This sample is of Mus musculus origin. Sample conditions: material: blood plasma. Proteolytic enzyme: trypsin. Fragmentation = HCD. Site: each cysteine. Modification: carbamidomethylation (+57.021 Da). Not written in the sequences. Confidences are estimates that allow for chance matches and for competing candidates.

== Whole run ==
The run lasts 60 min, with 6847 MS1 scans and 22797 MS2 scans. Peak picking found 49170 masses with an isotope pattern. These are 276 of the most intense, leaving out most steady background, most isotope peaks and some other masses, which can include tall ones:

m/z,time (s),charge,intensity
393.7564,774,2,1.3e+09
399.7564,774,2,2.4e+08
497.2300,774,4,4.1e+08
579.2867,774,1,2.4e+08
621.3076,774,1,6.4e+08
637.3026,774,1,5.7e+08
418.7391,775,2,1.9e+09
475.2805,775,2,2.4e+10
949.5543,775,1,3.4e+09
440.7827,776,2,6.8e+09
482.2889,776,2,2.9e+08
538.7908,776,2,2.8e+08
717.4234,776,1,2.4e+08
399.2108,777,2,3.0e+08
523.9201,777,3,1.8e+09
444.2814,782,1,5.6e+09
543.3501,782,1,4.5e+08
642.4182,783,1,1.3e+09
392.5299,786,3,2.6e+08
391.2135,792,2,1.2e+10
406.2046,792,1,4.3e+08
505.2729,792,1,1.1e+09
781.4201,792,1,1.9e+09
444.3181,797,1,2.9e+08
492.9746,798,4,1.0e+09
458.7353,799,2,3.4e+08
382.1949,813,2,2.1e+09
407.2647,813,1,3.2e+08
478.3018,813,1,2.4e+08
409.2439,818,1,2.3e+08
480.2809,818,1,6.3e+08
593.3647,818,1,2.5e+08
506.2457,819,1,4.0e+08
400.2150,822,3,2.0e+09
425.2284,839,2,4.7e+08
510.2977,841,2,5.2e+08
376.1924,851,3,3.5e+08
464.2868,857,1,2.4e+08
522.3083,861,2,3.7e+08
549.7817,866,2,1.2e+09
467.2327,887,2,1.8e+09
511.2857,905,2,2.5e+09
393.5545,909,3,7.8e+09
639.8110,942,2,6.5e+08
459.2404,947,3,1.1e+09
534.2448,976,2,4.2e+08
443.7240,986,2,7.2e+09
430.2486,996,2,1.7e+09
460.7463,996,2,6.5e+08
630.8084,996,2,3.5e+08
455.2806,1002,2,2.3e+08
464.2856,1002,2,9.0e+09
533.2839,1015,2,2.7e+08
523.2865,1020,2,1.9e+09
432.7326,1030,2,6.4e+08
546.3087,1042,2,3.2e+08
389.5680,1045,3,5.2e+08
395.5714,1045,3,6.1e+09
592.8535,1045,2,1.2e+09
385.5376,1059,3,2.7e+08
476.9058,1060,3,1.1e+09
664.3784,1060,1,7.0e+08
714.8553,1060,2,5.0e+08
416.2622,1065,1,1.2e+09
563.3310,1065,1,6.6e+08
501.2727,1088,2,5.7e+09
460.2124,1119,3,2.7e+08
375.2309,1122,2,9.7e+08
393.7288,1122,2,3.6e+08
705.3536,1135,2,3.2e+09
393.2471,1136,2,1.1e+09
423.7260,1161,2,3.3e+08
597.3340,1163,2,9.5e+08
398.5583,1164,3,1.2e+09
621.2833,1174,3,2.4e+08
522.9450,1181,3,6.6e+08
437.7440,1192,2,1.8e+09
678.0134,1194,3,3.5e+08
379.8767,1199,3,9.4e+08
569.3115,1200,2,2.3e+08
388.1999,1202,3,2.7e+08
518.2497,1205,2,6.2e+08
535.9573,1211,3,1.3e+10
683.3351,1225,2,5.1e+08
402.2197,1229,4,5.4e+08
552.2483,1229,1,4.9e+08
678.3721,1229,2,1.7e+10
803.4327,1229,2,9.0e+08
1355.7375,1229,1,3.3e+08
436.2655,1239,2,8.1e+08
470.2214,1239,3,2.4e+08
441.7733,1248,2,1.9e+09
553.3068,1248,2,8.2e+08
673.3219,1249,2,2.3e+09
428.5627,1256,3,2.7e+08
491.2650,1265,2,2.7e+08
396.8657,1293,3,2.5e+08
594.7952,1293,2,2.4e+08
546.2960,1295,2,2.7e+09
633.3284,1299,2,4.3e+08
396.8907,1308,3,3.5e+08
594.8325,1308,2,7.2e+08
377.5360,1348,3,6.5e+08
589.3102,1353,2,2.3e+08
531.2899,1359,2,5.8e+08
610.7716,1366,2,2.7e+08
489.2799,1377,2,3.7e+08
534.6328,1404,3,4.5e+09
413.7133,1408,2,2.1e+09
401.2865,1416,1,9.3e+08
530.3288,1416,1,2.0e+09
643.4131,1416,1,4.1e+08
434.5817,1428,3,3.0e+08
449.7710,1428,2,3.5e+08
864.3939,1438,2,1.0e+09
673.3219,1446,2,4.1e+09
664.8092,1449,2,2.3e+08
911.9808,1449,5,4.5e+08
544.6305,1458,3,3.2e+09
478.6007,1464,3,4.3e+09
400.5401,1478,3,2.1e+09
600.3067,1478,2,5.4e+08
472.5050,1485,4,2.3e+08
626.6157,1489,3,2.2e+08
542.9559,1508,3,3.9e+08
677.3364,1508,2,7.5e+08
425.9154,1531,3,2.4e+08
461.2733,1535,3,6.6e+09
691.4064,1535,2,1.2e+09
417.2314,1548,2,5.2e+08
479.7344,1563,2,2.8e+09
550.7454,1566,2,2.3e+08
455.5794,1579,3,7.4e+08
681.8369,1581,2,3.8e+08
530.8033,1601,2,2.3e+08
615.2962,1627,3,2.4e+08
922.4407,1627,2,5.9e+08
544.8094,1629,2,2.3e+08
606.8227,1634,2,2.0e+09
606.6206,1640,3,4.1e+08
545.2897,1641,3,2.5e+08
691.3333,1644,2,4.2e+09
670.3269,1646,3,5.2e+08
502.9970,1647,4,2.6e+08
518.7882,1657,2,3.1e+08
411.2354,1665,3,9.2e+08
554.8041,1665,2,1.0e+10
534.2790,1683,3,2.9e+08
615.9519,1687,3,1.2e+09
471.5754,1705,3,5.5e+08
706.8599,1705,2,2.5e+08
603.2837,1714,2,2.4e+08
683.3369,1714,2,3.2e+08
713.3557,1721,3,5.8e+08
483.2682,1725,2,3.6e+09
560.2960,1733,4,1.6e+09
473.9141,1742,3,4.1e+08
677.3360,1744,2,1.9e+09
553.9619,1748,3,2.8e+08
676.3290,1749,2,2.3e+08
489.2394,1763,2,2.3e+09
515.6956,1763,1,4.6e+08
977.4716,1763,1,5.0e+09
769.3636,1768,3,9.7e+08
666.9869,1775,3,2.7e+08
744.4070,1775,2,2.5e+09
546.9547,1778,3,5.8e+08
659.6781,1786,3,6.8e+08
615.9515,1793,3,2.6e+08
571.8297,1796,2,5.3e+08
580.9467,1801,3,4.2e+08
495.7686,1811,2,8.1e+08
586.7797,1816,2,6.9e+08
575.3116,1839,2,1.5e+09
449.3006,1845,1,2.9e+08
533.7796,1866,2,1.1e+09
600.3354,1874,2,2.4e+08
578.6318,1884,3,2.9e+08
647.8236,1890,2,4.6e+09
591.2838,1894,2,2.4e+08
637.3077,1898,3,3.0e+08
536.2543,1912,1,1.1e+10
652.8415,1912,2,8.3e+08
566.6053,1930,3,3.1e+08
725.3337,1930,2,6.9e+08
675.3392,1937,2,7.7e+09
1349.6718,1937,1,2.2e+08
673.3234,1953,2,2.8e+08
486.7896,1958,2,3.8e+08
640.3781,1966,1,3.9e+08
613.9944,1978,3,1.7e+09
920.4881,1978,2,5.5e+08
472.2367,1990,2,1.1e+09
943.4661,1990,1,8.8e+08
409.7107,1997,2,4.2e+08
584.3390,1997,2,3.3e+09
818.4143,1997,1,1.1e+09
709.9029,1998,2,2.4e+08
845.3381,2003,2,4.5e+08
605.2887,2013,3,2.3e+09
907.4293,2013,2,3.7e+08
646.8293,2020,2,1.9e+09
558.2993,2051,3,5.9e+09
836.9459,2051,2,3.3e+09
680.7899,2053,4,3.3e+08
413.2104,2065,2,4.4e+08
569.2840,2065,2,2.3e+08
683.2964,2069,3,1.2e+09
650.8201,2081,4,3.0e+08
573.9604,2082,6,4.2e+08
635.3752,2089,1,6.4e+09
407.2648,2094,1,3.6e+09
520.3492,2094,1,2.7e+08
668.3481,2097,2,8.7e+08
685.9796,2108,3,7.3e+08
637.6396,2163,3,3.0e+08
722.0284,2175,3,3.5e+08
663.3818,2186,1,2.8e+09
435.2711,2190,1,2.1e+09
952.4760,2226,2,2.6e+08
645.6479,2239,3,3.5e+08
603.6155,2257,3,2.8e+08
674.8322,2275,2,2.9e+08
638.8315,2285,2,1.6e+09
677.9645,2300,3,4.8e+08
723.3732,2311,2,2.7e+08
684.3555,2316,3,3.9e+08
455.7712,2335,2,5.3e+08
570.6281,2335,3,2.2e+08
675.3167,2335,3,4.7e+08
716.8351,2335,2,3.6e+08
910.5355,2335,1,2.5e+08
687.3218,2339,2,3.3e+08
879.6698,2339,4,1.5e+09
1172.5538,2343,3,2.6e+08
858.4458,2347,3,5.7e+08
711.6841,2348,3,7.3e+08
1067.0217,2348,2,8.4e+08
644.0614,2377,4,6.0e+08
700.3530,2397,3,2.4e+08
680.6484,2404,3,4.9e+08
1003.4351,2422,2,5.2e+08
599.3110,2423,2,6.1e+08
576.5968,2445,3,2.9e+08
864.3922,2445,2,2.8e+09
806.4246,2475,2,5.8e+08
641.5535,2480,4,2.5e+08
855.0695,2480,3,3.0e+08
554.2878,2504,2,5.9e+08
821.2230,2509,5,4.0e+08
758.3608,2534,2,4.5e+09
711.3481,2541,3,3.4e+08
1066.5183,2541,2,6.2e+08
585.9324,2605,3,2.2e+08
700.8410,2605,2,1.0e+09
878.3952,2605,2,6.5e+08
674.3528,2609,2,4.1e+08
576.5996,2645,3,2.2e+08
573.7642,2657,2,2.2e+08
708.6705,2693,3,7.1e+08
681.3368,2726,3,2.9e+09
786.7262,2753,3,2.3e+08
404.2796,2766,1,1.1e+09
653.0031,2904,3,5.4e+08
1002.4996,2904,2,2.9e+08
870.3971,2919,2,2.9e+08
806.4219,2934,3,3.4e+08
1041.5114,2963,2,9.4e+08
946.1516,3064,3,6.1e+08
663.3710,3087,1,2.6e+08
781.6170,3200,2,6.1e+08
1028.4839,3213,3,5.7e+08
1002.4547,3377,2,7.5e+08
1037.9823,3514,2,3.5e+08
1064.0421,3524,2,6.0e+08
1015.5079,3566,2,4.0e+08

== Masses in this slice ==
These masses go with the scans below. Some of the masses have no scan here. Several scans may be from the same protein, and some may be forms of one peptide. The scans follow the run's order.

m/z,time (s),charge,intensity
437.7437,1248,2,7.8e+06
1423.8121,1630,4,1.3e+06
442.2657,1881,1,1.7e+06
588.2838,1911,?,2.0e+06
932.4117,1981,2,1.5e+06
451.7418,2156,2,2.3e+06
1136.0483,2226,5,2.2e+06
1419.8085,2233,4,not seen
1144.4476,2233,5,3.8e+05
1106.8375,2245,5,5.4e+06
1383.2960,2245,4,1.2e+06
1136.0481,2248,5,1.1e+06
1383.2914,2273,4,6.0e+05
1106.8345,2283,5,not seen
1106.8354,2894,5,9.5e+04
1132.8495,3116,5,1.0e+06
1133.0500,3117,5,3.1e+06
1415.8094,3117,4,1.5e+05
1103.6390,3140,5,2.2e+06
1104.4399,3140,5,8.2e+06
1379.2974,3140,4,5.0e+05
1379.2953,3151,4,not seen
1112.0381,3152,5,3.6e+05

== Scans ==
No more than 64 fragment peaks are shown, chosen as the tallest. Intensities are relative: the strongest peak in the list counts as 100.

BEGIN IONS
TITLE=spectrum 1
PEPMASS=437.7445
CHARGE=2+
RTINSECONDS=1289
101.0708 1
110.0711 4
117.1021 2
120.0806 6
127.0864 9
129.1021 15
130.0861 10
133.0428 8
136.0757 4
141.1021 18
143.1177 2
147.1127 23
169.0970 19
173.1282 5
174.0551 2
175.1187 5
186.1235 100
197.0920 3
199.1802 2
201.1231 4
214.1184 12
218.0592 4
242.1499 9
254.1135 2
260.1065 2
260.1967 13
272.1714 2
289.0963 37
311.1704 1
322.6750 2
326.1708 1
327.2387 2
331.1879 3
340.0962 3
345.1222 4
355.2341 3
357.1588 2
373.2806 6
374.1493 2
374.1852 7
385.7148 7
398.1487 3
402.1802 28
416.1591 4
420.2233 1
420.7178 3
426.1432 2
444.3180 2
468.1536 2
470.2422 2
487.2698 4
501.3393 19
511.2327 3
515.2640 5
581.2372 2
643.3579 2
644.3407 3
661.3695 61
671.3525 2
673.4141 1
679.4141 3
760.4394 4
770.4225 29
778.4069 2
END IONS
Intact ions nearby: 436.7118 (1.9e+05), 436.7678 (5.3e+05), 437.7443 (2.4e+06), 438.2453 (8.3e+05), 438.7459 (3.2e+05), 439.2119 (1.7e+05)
Fragment assignments:
147.11  y1 +K
260.20  y2 +I
373.28  y3 +L
444.32  y4 +A
501.34  y5 +G
661.37  y6 +C
331.19  y6++
760.44  y7 +V
214.12  b2 +NV
374.15  b3 +C
129.10  y1-H2O
130.09  y1-NH3
644.34  y6-NH3
322.68  y6-NH3++
197.09  b2-NH3
186.12  a2
218.06  int. CG
242.15  int. GAL
260.11  int. VC
289.10  int. CGA
355.23  int. GALI
402.18  int. CGAL
133.04  C(cam) immonium
Call: NVCGALIK (firm, 99%)

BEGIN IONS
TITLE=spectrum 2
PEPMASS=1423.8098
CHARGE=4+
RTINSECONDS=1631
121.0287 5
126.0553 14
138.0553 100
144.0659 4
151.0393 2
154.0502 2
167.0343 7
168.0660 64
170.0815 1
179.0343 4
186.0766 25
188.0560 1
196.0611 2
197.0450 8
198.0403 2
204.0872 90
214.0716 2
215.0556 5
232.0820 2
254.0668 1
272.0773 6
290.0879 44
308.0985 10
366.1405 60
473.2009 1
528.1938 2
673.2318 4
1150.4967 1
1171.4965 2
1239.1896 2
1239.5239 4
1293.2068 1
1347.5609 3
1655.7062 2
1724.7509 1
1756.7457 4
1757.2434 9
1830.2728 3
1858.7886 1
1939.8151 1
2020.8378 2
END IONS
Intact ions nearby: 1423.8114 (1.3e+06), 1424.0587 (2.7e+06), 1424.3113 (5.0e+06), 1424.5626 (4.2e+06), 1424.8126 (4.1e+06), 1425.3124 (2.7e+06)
Fragment assignments: -
Call: unassigned

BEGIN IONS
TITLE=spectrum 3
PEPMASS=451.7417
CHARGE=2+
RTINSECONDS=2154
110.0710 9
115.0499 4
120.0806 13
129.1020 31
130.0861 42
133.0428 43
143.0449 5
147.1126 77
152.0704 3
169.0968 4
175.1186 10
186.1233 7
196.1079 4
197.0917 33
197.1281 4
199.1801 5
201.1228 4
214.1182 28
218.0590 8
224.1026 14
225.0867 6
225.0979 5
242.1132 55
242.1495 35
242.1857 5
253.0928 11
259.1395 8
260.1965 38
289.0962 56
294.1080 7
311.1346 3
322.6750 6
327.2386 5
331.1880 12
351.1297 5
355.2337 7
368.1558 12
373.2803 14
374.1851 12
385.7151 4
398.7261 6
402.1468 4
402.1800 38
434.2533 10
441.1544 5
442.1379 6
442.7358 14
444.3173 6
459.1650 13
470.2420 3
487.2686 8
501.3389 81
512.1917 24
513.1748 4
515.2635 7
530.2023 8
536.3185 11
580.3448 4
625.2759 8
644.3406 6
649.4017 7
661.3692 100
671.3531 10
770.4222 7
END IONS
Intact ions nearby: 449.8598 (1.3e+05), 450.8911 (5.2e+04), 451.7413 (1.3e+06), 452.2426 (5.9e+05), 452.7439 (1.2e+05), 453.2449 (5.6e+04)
Compared with scan 1, this peptide measures about 27.99 Da heavier. Recurring here: that scan's y1, y2, y3, y4, y5, y6 and y6++. Moved by the same mass: that scan's b2 to 242.11, b3 to 402.15.
Fragment assignments:
147.11  y1 +K
260.20  y2 +I
373.28  y3 +L
444.32  y4 +A
501.34  y5 +G
661.37  y6 +C
331.19  y6++
143.04  b1 +[Formyl]-N
242.11  b2 +V
402.15  b3 +C
459.17  b4 +G
530.20  b5 +A
129.10  y1-H2O
130.09  y1-NH3
242.19  y2-H2O
644.34  y6-NH3
322.68  y6-NH3++
224.10  b2-H2O
225.09  b2-NH3
441.15  b4-H2O
442.14  b4-NH3
512.19  b5-H2O
513.17  b5-NH3
625.28  b6-H2O
115.05  a1
214.12  a2
442.74  p-H2O++
218.06  int. CG
242.15  int. GAL
289.10  int. CGA
355.23  int. GALI
402.18  int. CGAL
133.04  C(cam) immonium
Call: [Formyl]-NVCGALIK (tentative, 60%); alternatively something unlisted (tentative, 40%)

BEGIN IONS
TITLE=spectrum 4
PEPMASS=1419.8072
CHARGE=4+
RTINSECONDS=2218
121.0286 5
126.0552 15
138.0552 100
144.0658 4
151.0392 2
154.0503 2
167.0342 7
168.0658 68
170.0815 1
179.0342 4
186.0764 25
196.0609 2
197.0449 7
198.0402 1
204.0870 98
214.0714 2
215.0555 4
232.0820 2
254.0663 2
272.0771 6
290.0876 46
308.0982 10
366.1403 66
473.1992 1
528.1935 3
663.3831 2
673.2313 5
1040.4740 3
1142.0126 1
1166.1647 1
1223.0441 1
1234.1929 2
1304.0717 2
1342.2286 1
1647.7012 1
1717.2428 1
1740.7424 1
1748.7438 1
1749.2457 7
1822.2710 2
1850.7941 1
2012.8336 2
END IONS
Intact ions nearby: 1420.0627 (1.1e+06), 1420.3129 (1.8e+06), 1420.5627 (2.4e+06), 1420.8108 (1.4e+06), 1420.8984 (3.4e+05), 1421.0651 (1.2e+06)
Fragment assignments: -
Call: no reliable match

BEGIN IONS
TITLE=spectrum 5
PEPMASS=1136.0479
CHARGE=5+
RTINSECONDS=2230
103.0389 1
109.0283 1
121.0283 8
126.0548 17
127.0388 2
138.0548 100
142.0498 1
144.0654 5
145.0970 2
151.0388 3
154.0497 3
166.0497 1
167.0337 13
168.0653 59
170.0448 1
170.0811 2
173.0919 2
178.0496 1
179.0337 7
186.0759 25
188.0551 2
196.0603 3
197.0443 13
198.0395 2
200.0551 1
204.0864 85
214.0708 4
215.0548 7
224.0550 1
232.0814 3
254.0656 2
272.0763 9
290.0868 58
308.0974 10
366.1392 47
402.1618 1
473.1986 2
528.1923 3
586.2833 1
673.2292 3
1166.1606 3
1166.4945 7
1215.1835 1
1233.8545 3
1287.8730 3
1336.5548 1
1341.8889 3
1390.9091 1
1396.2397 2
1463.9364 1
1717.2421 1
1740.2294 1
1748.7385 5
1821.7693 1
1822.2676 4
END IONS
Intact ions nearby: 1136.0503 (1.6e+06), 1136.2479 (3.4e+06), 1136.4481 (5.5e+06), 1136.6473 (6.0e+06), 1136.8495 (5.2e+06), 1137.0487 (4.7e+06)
Fragment assignments: -
Call: unidentified

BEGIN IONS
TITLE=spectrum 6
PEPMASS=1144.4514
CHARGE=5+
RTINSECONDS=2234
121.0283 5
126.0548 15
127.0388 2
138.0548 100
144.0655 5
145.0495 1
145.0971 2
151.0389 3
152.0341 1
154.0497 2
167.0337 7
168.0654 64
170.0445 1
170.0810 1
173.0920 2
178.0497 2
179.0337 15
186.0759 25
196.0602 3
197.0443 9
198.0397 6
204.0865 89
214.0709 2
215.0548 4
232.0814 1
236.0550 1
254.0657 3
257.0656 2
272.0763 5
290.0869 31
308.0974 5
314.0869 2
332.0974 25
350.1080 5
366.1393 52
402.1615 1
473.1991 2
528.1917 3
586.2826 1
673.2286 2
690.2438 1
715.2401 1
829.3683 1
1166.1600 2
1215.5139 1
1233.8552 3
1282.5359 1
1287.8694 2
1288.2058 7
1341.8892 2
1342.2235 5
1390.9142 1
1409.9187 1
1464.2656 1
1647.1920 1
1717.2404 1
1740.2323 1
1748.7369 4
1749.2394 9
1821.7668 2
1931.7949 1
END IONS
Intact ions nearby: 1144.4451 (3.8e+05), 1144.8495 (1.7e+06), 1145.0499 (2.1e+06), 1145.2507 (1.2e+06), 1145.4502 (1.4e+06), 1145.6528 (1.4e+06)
Fragment assignments: -
Call: none found

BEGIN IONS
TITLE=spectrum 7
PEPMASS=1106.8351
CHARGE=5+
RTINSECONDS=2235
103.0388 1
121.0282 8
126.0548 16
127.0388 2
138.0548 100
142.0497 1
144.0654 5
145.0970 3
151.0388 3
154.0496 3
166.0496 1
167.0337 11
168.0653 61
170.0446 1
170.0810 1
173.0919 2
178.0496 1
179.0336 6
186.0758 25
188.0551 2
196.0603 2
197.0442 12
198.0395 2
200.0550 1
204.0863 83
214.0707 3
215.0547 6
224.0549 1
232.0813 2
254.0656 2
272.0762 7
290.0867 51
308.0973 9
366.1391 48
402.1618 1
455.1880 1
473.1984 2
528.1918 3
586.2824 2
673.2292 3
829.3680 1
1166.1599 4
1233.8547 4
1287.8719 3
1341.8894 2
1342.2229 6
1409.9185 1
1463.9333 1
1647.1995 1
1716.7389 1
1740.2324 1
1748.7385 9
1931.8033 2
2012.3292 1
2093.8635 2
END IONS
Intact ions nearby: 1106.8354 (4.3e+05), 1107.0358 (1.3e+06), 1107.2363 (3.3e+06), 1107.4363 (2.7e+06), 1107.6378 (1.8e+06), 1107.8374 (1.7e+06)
Fragment assignments: -
Call: no peptide assigned

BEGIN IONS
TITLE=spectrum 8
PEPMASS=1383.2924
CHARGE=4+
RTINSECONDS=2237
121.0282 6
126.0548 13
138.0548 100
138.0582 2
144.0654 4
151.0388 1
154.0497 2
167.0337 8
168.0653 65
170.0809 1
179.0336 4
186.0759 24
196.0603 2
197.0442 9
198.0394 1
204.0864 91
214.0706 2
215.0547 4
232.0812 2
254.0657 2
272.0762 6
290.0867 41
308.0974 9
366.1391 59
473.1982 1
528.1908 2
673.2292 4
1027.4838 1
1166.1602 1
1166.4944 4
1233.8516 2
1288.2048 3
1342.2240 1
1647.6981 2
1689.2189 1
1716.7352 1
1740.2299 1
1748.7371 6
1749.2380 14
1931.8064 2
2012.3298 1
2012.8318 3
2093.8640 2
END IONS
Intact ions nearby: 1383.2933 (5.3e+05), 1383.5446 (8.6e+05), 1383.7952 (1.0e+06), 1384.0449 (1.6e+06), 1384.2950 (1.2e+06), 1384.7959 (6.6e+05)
Fragment assignments: -
Call: not identified

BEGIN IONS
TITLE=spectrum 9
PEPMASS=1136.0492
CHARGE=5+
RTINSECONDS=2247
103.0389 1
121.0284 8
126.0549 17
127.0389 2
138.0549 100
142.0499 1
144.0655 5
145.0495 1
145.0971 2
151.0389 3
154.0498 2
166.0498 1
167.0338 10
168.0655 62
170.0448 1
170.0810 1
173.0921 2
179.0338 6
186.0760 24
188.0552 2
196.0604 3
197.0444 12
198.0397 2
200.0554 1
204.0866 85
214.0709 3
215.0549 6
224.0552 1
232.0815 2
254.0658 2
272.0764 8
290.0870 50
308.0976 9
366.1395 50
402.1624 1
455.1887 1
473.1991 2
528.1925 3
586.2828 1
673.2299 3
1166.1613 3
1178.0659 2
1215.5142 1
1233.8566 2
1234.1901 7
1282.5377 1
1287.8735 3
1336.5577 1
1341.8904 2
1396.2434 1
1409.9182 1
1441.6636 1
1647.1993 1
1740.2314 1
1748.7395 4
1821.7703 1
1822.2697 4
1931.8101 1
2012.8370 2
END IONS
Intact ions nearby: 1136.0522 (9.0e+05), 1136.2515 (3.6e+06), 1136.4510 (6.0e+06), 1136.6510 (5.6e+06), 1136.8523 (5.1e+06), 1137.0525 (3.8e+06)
Fragment assignments: -
Call: not identified

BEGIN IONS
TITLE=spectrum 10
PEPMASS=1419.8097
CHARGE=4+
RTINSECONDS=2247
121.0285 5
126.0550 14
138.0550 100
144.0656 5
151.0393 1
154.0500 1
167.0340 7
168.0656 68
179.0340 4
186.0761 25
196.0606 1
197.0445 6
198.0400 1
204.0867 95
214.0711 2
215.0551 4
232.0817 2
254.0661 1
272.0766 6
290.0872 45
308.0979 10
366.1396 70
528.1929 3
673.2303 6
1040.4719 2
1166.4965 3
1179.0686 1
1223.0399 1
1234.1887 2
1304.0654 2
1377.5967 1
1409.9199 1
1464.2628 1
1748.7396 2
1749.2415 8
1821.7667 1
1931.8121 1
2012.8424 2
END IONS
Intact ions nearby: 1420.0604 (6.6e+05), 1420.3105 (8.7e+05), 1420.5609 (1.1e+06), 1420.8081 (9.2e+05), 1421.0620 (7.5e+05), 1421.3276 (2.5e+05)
Fragment assignments: -
Call: none found

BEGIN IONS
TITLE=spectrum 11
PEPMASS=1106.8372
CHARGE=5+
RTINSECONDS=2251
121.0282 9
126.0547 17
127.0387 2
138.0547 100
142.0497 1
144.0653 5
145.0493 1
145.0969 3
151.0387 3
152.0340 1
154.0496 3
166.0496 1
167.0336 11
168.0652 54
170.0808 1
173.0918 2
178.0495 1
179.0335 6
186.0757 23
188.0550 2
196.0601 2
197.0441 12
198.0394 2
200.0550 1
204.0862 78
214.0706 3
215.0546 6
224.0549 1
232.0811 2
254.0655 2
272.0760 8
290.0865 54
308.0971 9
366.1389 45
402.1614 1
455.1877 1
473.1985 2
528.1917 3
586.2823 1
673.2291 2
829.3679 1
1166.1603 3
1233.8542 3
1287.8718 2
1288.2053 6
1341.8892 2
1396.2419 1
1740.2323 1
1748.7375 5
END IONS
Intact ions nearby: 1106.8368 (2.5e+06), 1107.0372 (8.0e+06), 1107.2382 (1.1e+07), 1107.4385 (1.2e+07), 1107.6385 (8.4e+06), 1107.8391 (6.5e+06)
Fragment assignments: -
Call: unidentified

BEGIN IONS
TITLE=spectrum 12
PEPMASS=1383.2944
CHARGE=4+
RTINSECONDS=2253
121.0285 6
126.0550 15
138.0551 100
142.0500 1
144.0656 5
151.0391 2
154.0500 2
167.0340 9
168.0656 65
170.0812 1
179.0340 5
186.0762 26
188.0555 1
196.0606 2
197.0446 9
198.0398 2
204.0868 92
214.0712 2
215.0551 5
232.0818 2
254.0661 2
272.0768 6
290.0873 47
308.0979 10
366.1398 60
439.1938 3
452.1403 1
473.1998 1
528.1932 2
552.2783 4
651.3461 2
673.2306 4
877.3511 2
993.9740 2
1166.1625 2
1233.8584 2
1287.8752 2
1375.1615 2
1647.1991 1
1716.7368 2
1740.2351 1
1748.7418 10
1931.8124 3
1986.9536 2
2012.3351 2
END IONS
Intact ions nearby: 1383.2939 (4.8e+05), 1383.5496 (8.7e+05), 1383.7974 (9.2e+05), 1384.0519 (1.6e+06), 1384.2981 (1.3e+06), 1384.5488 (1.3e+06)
Fragment assignments: -
Call: unidentified

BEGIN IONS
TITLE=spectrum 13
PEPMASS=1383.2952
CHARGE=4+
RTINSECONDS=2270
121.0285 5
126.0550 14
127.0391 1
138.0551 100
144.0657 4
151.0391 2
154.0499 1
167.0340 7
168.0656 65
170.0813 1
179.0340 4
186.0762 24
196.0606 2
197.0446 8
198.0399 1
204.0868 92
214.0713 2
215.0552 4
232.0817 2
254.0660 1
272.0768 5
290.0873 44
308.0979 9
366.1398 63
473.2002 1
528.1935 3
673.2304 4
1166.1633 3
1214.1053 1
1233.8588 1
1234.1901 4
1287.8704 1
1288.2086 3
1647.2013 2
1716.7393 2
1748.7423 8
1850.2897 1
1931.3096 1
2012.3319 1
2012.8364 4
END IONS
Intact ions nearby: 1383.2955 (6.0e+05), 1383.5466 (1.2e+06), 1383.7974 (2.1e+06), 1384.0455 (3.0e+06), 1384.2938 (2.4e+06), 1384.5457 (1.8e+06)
Fragment assignments: -
Call: none found

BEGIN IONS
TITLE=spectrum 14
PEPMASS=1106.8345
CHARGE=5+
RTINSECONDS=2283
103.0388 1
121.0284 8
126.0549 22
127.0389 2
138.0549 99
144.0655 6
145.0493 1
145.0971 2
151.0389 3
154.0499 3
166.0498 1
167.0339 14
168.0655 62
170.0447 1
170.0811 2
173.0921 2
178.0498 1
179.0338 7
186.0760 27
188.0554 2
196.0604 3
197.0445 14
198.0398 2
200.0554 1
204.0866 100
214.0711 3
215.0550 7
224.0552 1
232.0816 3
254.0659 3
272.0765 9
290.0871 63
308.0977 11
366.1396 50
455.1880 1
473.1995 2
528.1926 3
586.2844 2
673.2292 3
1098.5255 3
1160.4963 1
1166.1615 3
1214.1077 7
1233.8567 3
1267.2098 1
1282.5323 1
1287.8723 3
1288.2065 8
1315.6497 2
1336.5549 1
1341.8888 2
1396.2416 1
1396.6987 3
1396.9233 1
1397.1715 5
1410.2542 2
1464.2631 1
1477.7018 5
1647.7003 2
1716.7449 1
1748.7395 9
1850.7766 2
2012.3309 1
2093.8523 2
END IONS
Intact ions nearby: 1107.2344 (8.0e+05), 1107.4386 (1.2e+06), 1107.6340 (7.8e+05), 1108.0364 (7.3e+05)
Fragment assignments: -
Call: not identified

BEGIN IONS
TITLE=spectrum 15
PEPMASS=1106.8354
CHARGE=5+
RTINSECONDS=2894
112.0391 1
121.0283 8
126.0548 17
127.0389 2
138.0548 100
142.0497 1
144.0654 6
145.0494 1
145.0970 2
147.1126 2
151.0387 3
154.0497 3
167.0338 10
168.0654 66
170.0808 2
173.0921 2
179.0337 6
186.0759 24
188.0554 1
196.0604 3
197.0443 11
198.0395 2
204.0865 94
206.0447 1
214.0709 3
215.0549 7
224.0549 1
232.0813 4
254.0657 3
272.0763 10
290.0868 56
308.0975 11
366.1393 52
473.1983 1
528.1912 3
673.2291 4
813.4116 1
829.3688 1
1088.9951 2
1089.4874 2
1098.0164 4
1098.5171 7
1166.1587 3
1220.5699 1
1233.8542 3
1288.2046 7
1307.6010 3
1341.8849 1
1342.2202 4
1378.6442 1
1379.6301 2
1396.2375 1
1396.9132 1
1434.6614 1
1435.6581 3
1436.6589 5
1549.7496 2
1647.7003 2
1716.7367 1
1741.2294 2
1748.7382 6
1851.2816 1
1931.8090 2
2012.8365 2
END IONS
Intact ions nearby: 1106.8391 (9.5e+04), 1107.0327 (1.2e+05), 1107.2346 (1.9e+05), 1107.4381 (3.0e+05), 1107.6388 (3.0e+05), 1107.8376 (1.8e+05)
Fragment assignments: -
Call: unassigned

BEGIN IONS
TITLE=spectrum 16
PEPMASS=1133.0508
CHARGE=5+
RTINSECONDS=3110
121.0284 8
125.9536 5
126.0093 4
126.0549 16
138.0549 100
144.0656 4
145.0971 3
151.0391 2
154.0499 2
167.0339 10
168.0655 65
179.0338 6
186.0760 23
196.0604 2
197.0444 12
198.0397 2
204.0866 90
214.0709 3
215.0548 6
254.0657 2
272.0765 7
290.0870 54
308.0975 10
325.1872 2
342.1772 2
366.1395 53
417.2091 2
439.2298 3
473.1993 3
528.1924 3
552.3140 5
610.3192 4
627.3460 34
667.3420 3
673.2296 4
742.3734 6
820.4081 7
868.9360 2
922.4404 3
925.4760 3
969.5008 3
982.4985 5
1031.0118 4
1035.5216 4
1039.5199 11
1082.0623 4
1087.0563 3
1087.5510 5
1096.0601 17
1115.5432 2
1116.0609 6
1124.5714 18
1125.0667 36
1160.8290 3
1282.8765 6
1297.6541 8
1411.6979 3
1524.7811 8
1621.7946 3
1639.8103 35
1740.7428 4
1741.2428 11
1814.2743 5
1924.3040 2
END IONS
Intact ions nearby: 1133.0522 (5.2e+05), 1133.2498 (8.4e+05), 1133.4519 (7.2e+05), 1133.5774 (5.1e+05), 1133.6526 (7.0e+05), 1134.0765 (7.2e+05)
Fragment assignments: -
Call: no reliable match

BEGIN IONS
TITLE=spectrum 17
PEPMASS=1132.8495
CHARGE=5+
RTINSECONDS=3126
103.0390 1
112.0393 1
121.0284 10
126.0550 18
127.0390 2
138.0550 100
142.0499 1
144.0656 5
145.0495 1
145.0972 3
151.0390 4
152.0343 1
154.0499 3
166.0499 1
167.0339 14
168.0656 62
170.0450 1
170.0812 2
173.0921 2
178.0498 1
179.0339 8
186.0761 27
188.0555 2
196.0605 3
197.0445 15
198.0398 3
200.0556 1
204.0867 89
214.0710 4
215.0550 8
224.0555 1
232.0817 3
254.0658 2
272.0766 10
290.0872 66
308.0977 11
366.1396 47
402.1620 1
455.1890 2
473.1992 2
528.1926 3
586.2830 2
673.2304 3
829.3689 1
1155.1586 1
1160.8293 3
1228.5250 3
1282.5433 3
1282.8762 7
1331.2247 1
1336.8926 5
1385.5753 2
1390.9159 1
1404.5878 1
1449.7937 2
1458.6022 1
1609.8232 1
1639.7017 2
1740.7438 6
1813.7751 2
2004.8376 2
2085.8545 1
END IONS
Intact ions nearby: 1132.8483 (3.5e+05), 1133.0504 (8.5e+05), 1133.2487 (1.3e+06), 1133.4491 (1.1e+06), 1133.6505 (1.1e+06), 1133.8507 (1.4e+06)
Fragment assignments:
1282.54  y21++
173.09  b2 +TA
402.16  b4 +ND
473.20  b5 +A
586.28  b6 +I
829.37  b8 +QD
1385.58  y11-NH3
455.19  b5-H2O
145.10  a2
138.06  HexNAc fragment oxonium
144.07  HexNAc fragment oxonium
168.07  HexNAc-2H2O oxonium
186.08  HexNAc-H2O oxonium
204.09  HexNAc oxonium
290.09  NeuGc-H2O oxonium
308.10  NeuGc oxonium
366.14  HexHexNAc oxonium
528.19  Hex2HexNAc oxonium
1160.83  Y1+++
1228.53  Y2+++
1740.74  Y1++
1813.78  Y1+Fuc++
Call: TANDAIQDMLCDMEGLPQKHN[Glycan:HexNAc4Hex5Fuc1NeuGc2]FSHCCGK (good, 90%)

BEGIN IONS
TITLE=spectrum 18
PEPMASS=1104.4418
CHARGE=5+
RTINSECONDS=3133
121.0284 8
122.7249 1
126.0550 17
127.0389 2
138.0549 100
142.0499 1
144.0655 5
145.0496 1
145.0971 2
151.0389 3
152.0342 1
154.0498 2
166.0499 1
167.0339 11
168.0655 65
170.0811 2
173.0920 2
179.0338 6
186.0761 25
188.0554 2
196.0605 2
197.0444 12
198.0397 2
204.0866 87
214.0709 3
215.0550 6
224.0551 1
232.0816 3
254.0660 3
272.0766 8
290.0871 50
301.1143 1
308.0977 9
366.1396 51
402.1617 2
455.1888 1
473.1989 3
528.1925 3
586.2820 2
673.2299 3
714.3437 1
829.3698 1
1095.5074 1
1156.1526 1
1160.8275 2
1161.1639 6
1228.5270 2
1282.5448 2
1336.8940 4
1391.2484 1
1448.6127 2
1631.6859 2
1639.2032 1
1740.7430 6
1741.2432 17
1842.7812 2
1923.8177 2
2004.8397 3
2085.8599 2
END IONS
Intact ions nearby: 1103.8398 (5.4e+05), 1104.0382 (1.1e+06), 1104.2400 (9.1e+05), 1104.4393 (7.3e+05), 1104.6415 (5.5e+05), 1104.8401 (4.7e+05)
Fragment assignments:
1282.54  y21++
173.09  b2 +TA
402.16  b4 +ND
473.20  b5 +A
586.28  b6 +I
714.34  b7 +Q
829.37  b8 +D
455.19  b5-H2O
1448.61  b25-H2O++
145.10  a2
138.05  HexNAc fragment oxonium
144.07  HexNAc fragment oxonium
168.07  HexNAc-2H2O oxonium
186.08  HexNAc-H2O oxonium
204.09  HexNAc oxonium
366.14  HexHexNAc oxonium
528.19  Hex2HexNAc oxonium
1160.83  Y1+++
1228.53  Y2+++
1639.20  Y0++
1740.74  Y1++
301.11  int. AND
1161.16  Y1+++ isotope
1741.24  Y1++ isotope
Call: TANDAIQDMLCDMEGLPQKHNFSHCCGK with an N-glycan of about 2239 Da, composition not settled, taking the precursor as the M+2 isotope peak (good, 90%)

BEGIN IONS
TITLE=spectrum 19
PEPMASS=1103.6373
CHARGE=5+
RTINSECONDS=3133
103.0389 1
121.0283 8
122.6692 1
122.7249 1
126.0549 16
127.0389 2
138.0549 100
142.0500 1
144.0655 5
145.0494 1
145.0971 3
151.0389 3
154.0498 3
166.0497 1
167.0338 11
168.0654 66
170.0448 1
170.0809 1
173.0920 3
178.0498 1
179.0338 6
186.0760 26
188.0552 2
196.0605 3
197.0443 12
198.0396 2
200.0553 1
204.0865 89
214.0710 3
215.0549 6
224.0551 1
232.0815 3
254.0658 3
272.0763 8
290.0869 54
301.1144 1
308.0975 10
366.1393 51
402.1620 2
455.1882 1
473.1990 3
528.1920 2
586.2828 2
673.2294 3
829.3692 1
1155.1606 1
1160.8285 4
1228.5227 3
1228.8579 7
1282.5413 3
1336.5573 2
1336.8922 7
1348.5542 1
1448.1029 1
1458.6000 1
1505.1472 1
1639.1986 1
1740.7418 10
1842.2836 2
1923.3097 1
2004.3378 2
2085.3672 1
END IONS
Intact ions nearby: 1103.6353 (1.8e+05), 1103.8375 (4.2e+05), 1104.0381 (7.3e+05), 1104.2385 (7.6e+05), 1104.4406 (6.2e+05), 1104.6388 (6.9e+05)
Fragment assignments:
1282.54  y21++
173.09  b2 +TA
402.16  b4 +ND
473.20  b5 +A
586.28  b6 +I
829.37  b8 +QD
1348.55  b12
455.19  b5-H2O
145.10  a2
138.05  HexNAc fragment oxonium
144.07  HexNAc fragment oxonium
168.07  HexNAc-2H2O oxonium
186.08  HexNAc-H2O oxonium
204.09  HexNAc oxonium
290.09  NeuGc-H2O oxonium
308.10  NeuGc oxonium
366.14  HexHexNAc oxonium
528.19  Hex2HexNAc oxonium
1160.83  Y1+++
1228.52  Y2+++
1336.56  Y4+++
1639.20  Y0++
1740.74  Y1++
1842.28  Y2++
1923.31  Y3++
2004.34  Y4++
2085.37  Y5++
301.11  int. AND
1228.86  Y2+++ isotope
1336.89  Y4+++ isotope
Call: TANDAIQDMLCDMEGLPQKHN[Glycan:HexNAc4Hex5NeuGc2]FSHCCGK (good, 90%)

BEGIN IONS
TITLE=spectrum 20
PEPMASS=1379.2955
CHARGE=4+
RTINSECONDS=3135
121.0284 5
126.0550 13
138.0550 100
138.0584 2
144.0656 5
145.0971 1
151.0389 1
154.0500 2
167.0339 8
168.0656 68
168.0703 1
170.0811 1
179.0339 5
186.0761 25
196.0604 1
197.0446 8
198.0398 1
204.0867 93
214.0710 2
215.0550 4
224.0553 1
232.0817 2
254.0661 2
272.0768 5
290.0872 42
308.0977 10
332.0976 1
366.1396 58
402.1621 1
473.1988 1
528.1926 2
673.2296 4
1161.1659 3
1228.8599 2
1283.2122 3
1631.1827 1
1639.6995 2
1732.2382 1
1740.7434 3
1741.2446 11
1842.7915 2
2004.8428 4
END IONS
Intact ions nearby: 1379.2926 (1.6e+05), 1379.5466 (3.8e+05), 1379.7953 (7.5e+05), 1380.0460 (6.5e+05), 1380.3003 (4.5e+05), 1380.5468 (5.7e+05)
Fragment assignments: -
Call: unknown

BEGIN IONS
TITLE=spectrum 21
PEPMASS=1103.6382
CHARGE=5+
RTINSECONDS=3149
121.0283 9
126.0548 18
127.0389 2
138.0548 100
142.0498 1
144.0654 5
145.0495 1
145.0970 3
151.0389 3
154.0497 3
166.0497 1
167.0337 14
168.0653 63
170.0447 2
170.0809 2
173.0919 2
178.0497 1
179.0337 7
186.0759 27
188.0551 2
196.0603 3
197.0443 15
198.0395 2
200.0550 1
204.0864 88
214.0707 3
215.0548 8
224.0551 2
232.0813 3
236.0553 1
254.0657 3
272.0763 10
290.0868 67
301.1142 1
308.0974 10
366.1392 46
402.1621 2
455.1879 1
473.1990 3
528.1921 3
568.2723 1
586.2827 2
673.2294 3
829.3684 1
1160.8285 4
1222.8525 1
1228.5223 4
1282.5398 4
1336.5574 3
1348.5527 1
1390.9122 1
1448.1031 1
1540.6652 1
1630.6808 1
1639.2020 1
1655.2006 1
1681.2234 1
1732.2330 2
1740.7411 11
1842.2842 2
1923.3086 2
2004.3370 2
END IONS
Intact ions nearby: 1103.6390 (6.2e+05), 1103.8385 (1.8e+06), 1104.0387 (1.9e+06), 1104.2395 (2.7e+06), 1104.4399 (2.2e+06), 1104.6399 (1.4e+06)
Fragment assignments:
1282.54  y21++
173.09  b2 +TA
402.16  b4 +ND
473.20  b5 +A
586.28  b6 +I
829.37  b8 +QD
1348.55  b12
455.19  b5-H2O
568.27  b6-H2O
145.10  a2
138.05  HexNAc fragment oxonium
144.07  HexNAc fragment oxonium
168.07  HexNAc-2H2O oxonium
186.08  HexNAc-H2O oxonium
204.09  HexNAc oxonium
290.09  NeuGc-H2O oxonium
308.10  NeuGc oxonium
366.14  HexHexNAc oxonium
528.19  Hex2HexNAc oxonium
1160.83  Y1+++
1228.52  Y2+++
1336.56  Y4+++
1639.20  Y0++
1740.74  Y1++
1842.28  Y2++
1923.31  Y3++
2004.34  Y4++
301.11  int. AND
Call: TANDAIQDMLCDMEGLPQKHN[Glycan:HexNAc4Hex5NeuGc2]FSHCCGK (good, 90%)

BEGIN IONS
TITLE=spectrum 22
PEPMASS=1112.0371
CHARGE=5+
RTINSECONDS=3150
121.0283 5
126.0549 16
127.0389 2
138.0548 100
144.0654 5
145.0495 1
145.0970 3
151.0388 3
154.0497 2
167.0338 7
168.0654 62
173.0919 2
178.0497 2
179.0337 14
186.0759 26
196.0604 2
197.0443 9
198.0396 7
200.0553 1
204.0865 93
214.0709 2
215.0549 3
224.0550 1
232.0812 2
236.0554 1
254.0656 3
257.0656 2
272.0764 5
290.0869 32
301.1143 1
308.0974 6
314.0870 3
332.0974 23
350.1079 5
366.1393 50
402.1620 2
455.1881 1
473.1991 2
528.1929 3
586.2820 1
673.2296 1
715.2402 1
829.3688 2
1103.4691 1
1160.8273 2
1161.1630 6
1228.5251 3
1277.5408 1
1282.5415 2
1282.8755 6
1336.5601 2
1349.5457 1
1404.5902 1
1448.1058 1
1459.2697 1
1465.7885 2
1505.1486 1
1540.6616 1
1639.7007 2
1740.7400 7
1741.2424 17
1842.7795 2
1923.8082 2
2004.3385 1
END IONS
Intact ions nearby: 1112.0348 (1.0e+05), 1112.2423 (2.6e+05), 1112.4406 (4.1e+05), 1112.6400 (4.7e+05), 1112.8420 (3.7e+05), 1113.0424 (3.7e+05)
Fragment assignments:
1282.54  y21++
173.09  b2 +TA
402.16  b4 +ND
473.20  b5 +A
586.28  b6 +I
829.37  b8 +QD
455.19  b5-H2O
145.10  a2
138.05  HexNAc fragment oxonium
144.07  HexNAc fragment oxonium
168.07  HexNAc-2H2O oxonium
186.08  HexNAc-H2O oxonium
204.09  HexNAc oxonium
290.09  NeuGc-H2O oxonium
308.10  NeuGc oxonium
366.14  HexHexNAc oxonium
528.19  Hex2HexNAc oxonium
1160.83  Y1+++
1228.53  Y2+++
1336.56  Y4+++
1740.74  Y1++
2004.34  Y4++
301.11  int. AND
1161.16  Y1+++ isotope
1741.24  Y1++ isotope
Call: TANDAIQDMLCDMEGLPQKHN[Glycan:HexNAc5Hex4NeuGc2]FSHCCGK with an M+1 precursor (good, 90%)

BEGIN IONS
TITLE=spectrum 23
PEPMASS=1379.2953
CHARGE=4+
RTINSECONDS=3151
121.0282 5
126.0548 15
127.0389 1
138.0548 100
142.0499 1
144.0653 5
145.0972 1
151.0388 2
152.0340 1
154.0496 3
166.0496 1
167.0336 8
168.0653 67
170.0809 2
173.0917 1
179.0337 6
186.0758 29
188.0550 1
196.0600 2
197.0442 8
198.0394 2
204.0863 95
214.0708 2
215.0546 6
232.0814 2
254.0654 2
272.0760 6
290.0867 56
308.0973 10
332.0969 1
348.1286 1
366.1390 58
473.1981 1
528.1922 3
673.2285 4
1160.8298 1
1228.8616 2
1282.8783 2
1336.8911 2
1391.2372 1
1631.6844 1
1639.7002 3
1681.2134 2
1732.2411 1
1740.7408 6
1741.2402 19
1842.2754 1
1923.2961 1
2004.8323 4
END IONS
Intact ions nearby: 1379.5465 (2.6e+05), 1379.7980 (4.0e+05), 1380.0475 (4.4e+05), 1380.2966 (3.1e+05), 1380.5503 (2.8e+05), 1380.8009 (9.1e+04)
Fragment assignments: -
Call: unknown

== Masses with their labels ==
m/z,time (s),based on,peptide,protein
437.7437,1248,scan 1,NVCGALIK,Afm
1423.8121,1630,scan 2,not assigned,-
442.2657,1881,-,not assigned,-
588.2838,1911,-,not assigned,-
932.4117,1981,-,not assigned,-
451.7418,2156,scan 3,[Formyl]-NVCGALIK (uncertain),"Afm, if the peptide is right"
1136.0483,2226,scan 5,not assigned,-
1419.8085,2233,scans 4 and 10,not assigned,-
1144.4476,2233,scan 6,not assigned,-
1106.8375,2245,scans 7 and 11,not assigned,-
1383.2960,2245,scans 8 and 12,not assigned,-
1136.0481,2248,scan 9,not assigned,-
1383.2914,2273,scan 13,not assigned,-
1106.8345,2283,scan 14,not assigned,-
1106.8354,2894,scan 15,not assigned,-
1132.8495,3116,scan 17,TANDAIQDMLCDMEGLPQKHN[Glycan:HexNAc4Hex5Fuc1NeuGc2]FSHCCGK,Afm
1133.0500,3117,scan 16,not assigned,-
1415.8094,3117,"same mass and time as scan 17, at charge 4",TANDAIQDMLCDMEGLPQKHN[Glycan:HexNAc4Hex5Fuc1NeuGc2]FSHCCGK,Afm
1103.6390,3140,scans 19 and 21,TANDAIQDMLCDMEGLPQKHN[Glycan:HexNAc4Hex5NeuGc2]FSHCCGK,Afm
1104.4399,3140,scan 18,"TANDAIQDMLCDMEGLPQKHNFSHCCGK, glycosylated (about 2239 Da of glycan, composition uncertain), taking the precursor as the M+2 isotope peak",Afm
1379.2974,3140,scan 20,not assigned,-
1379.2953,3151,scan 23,not assigned,-
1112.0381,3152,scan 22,TANDAIQDMLCDMEGLPQKHN[Glycan:HexNAc5Hex4NeuGc2]FSHCCGK with an M+1 precursor,Afm

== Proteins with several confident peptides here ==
- Scans 1, 17, 18, 19, 21 and 22: 2 peptides of Afamin (Afm, O89020). These scans cover residues 89-116 and 222-229 of its 608 residues. Scan 3 may belong here too.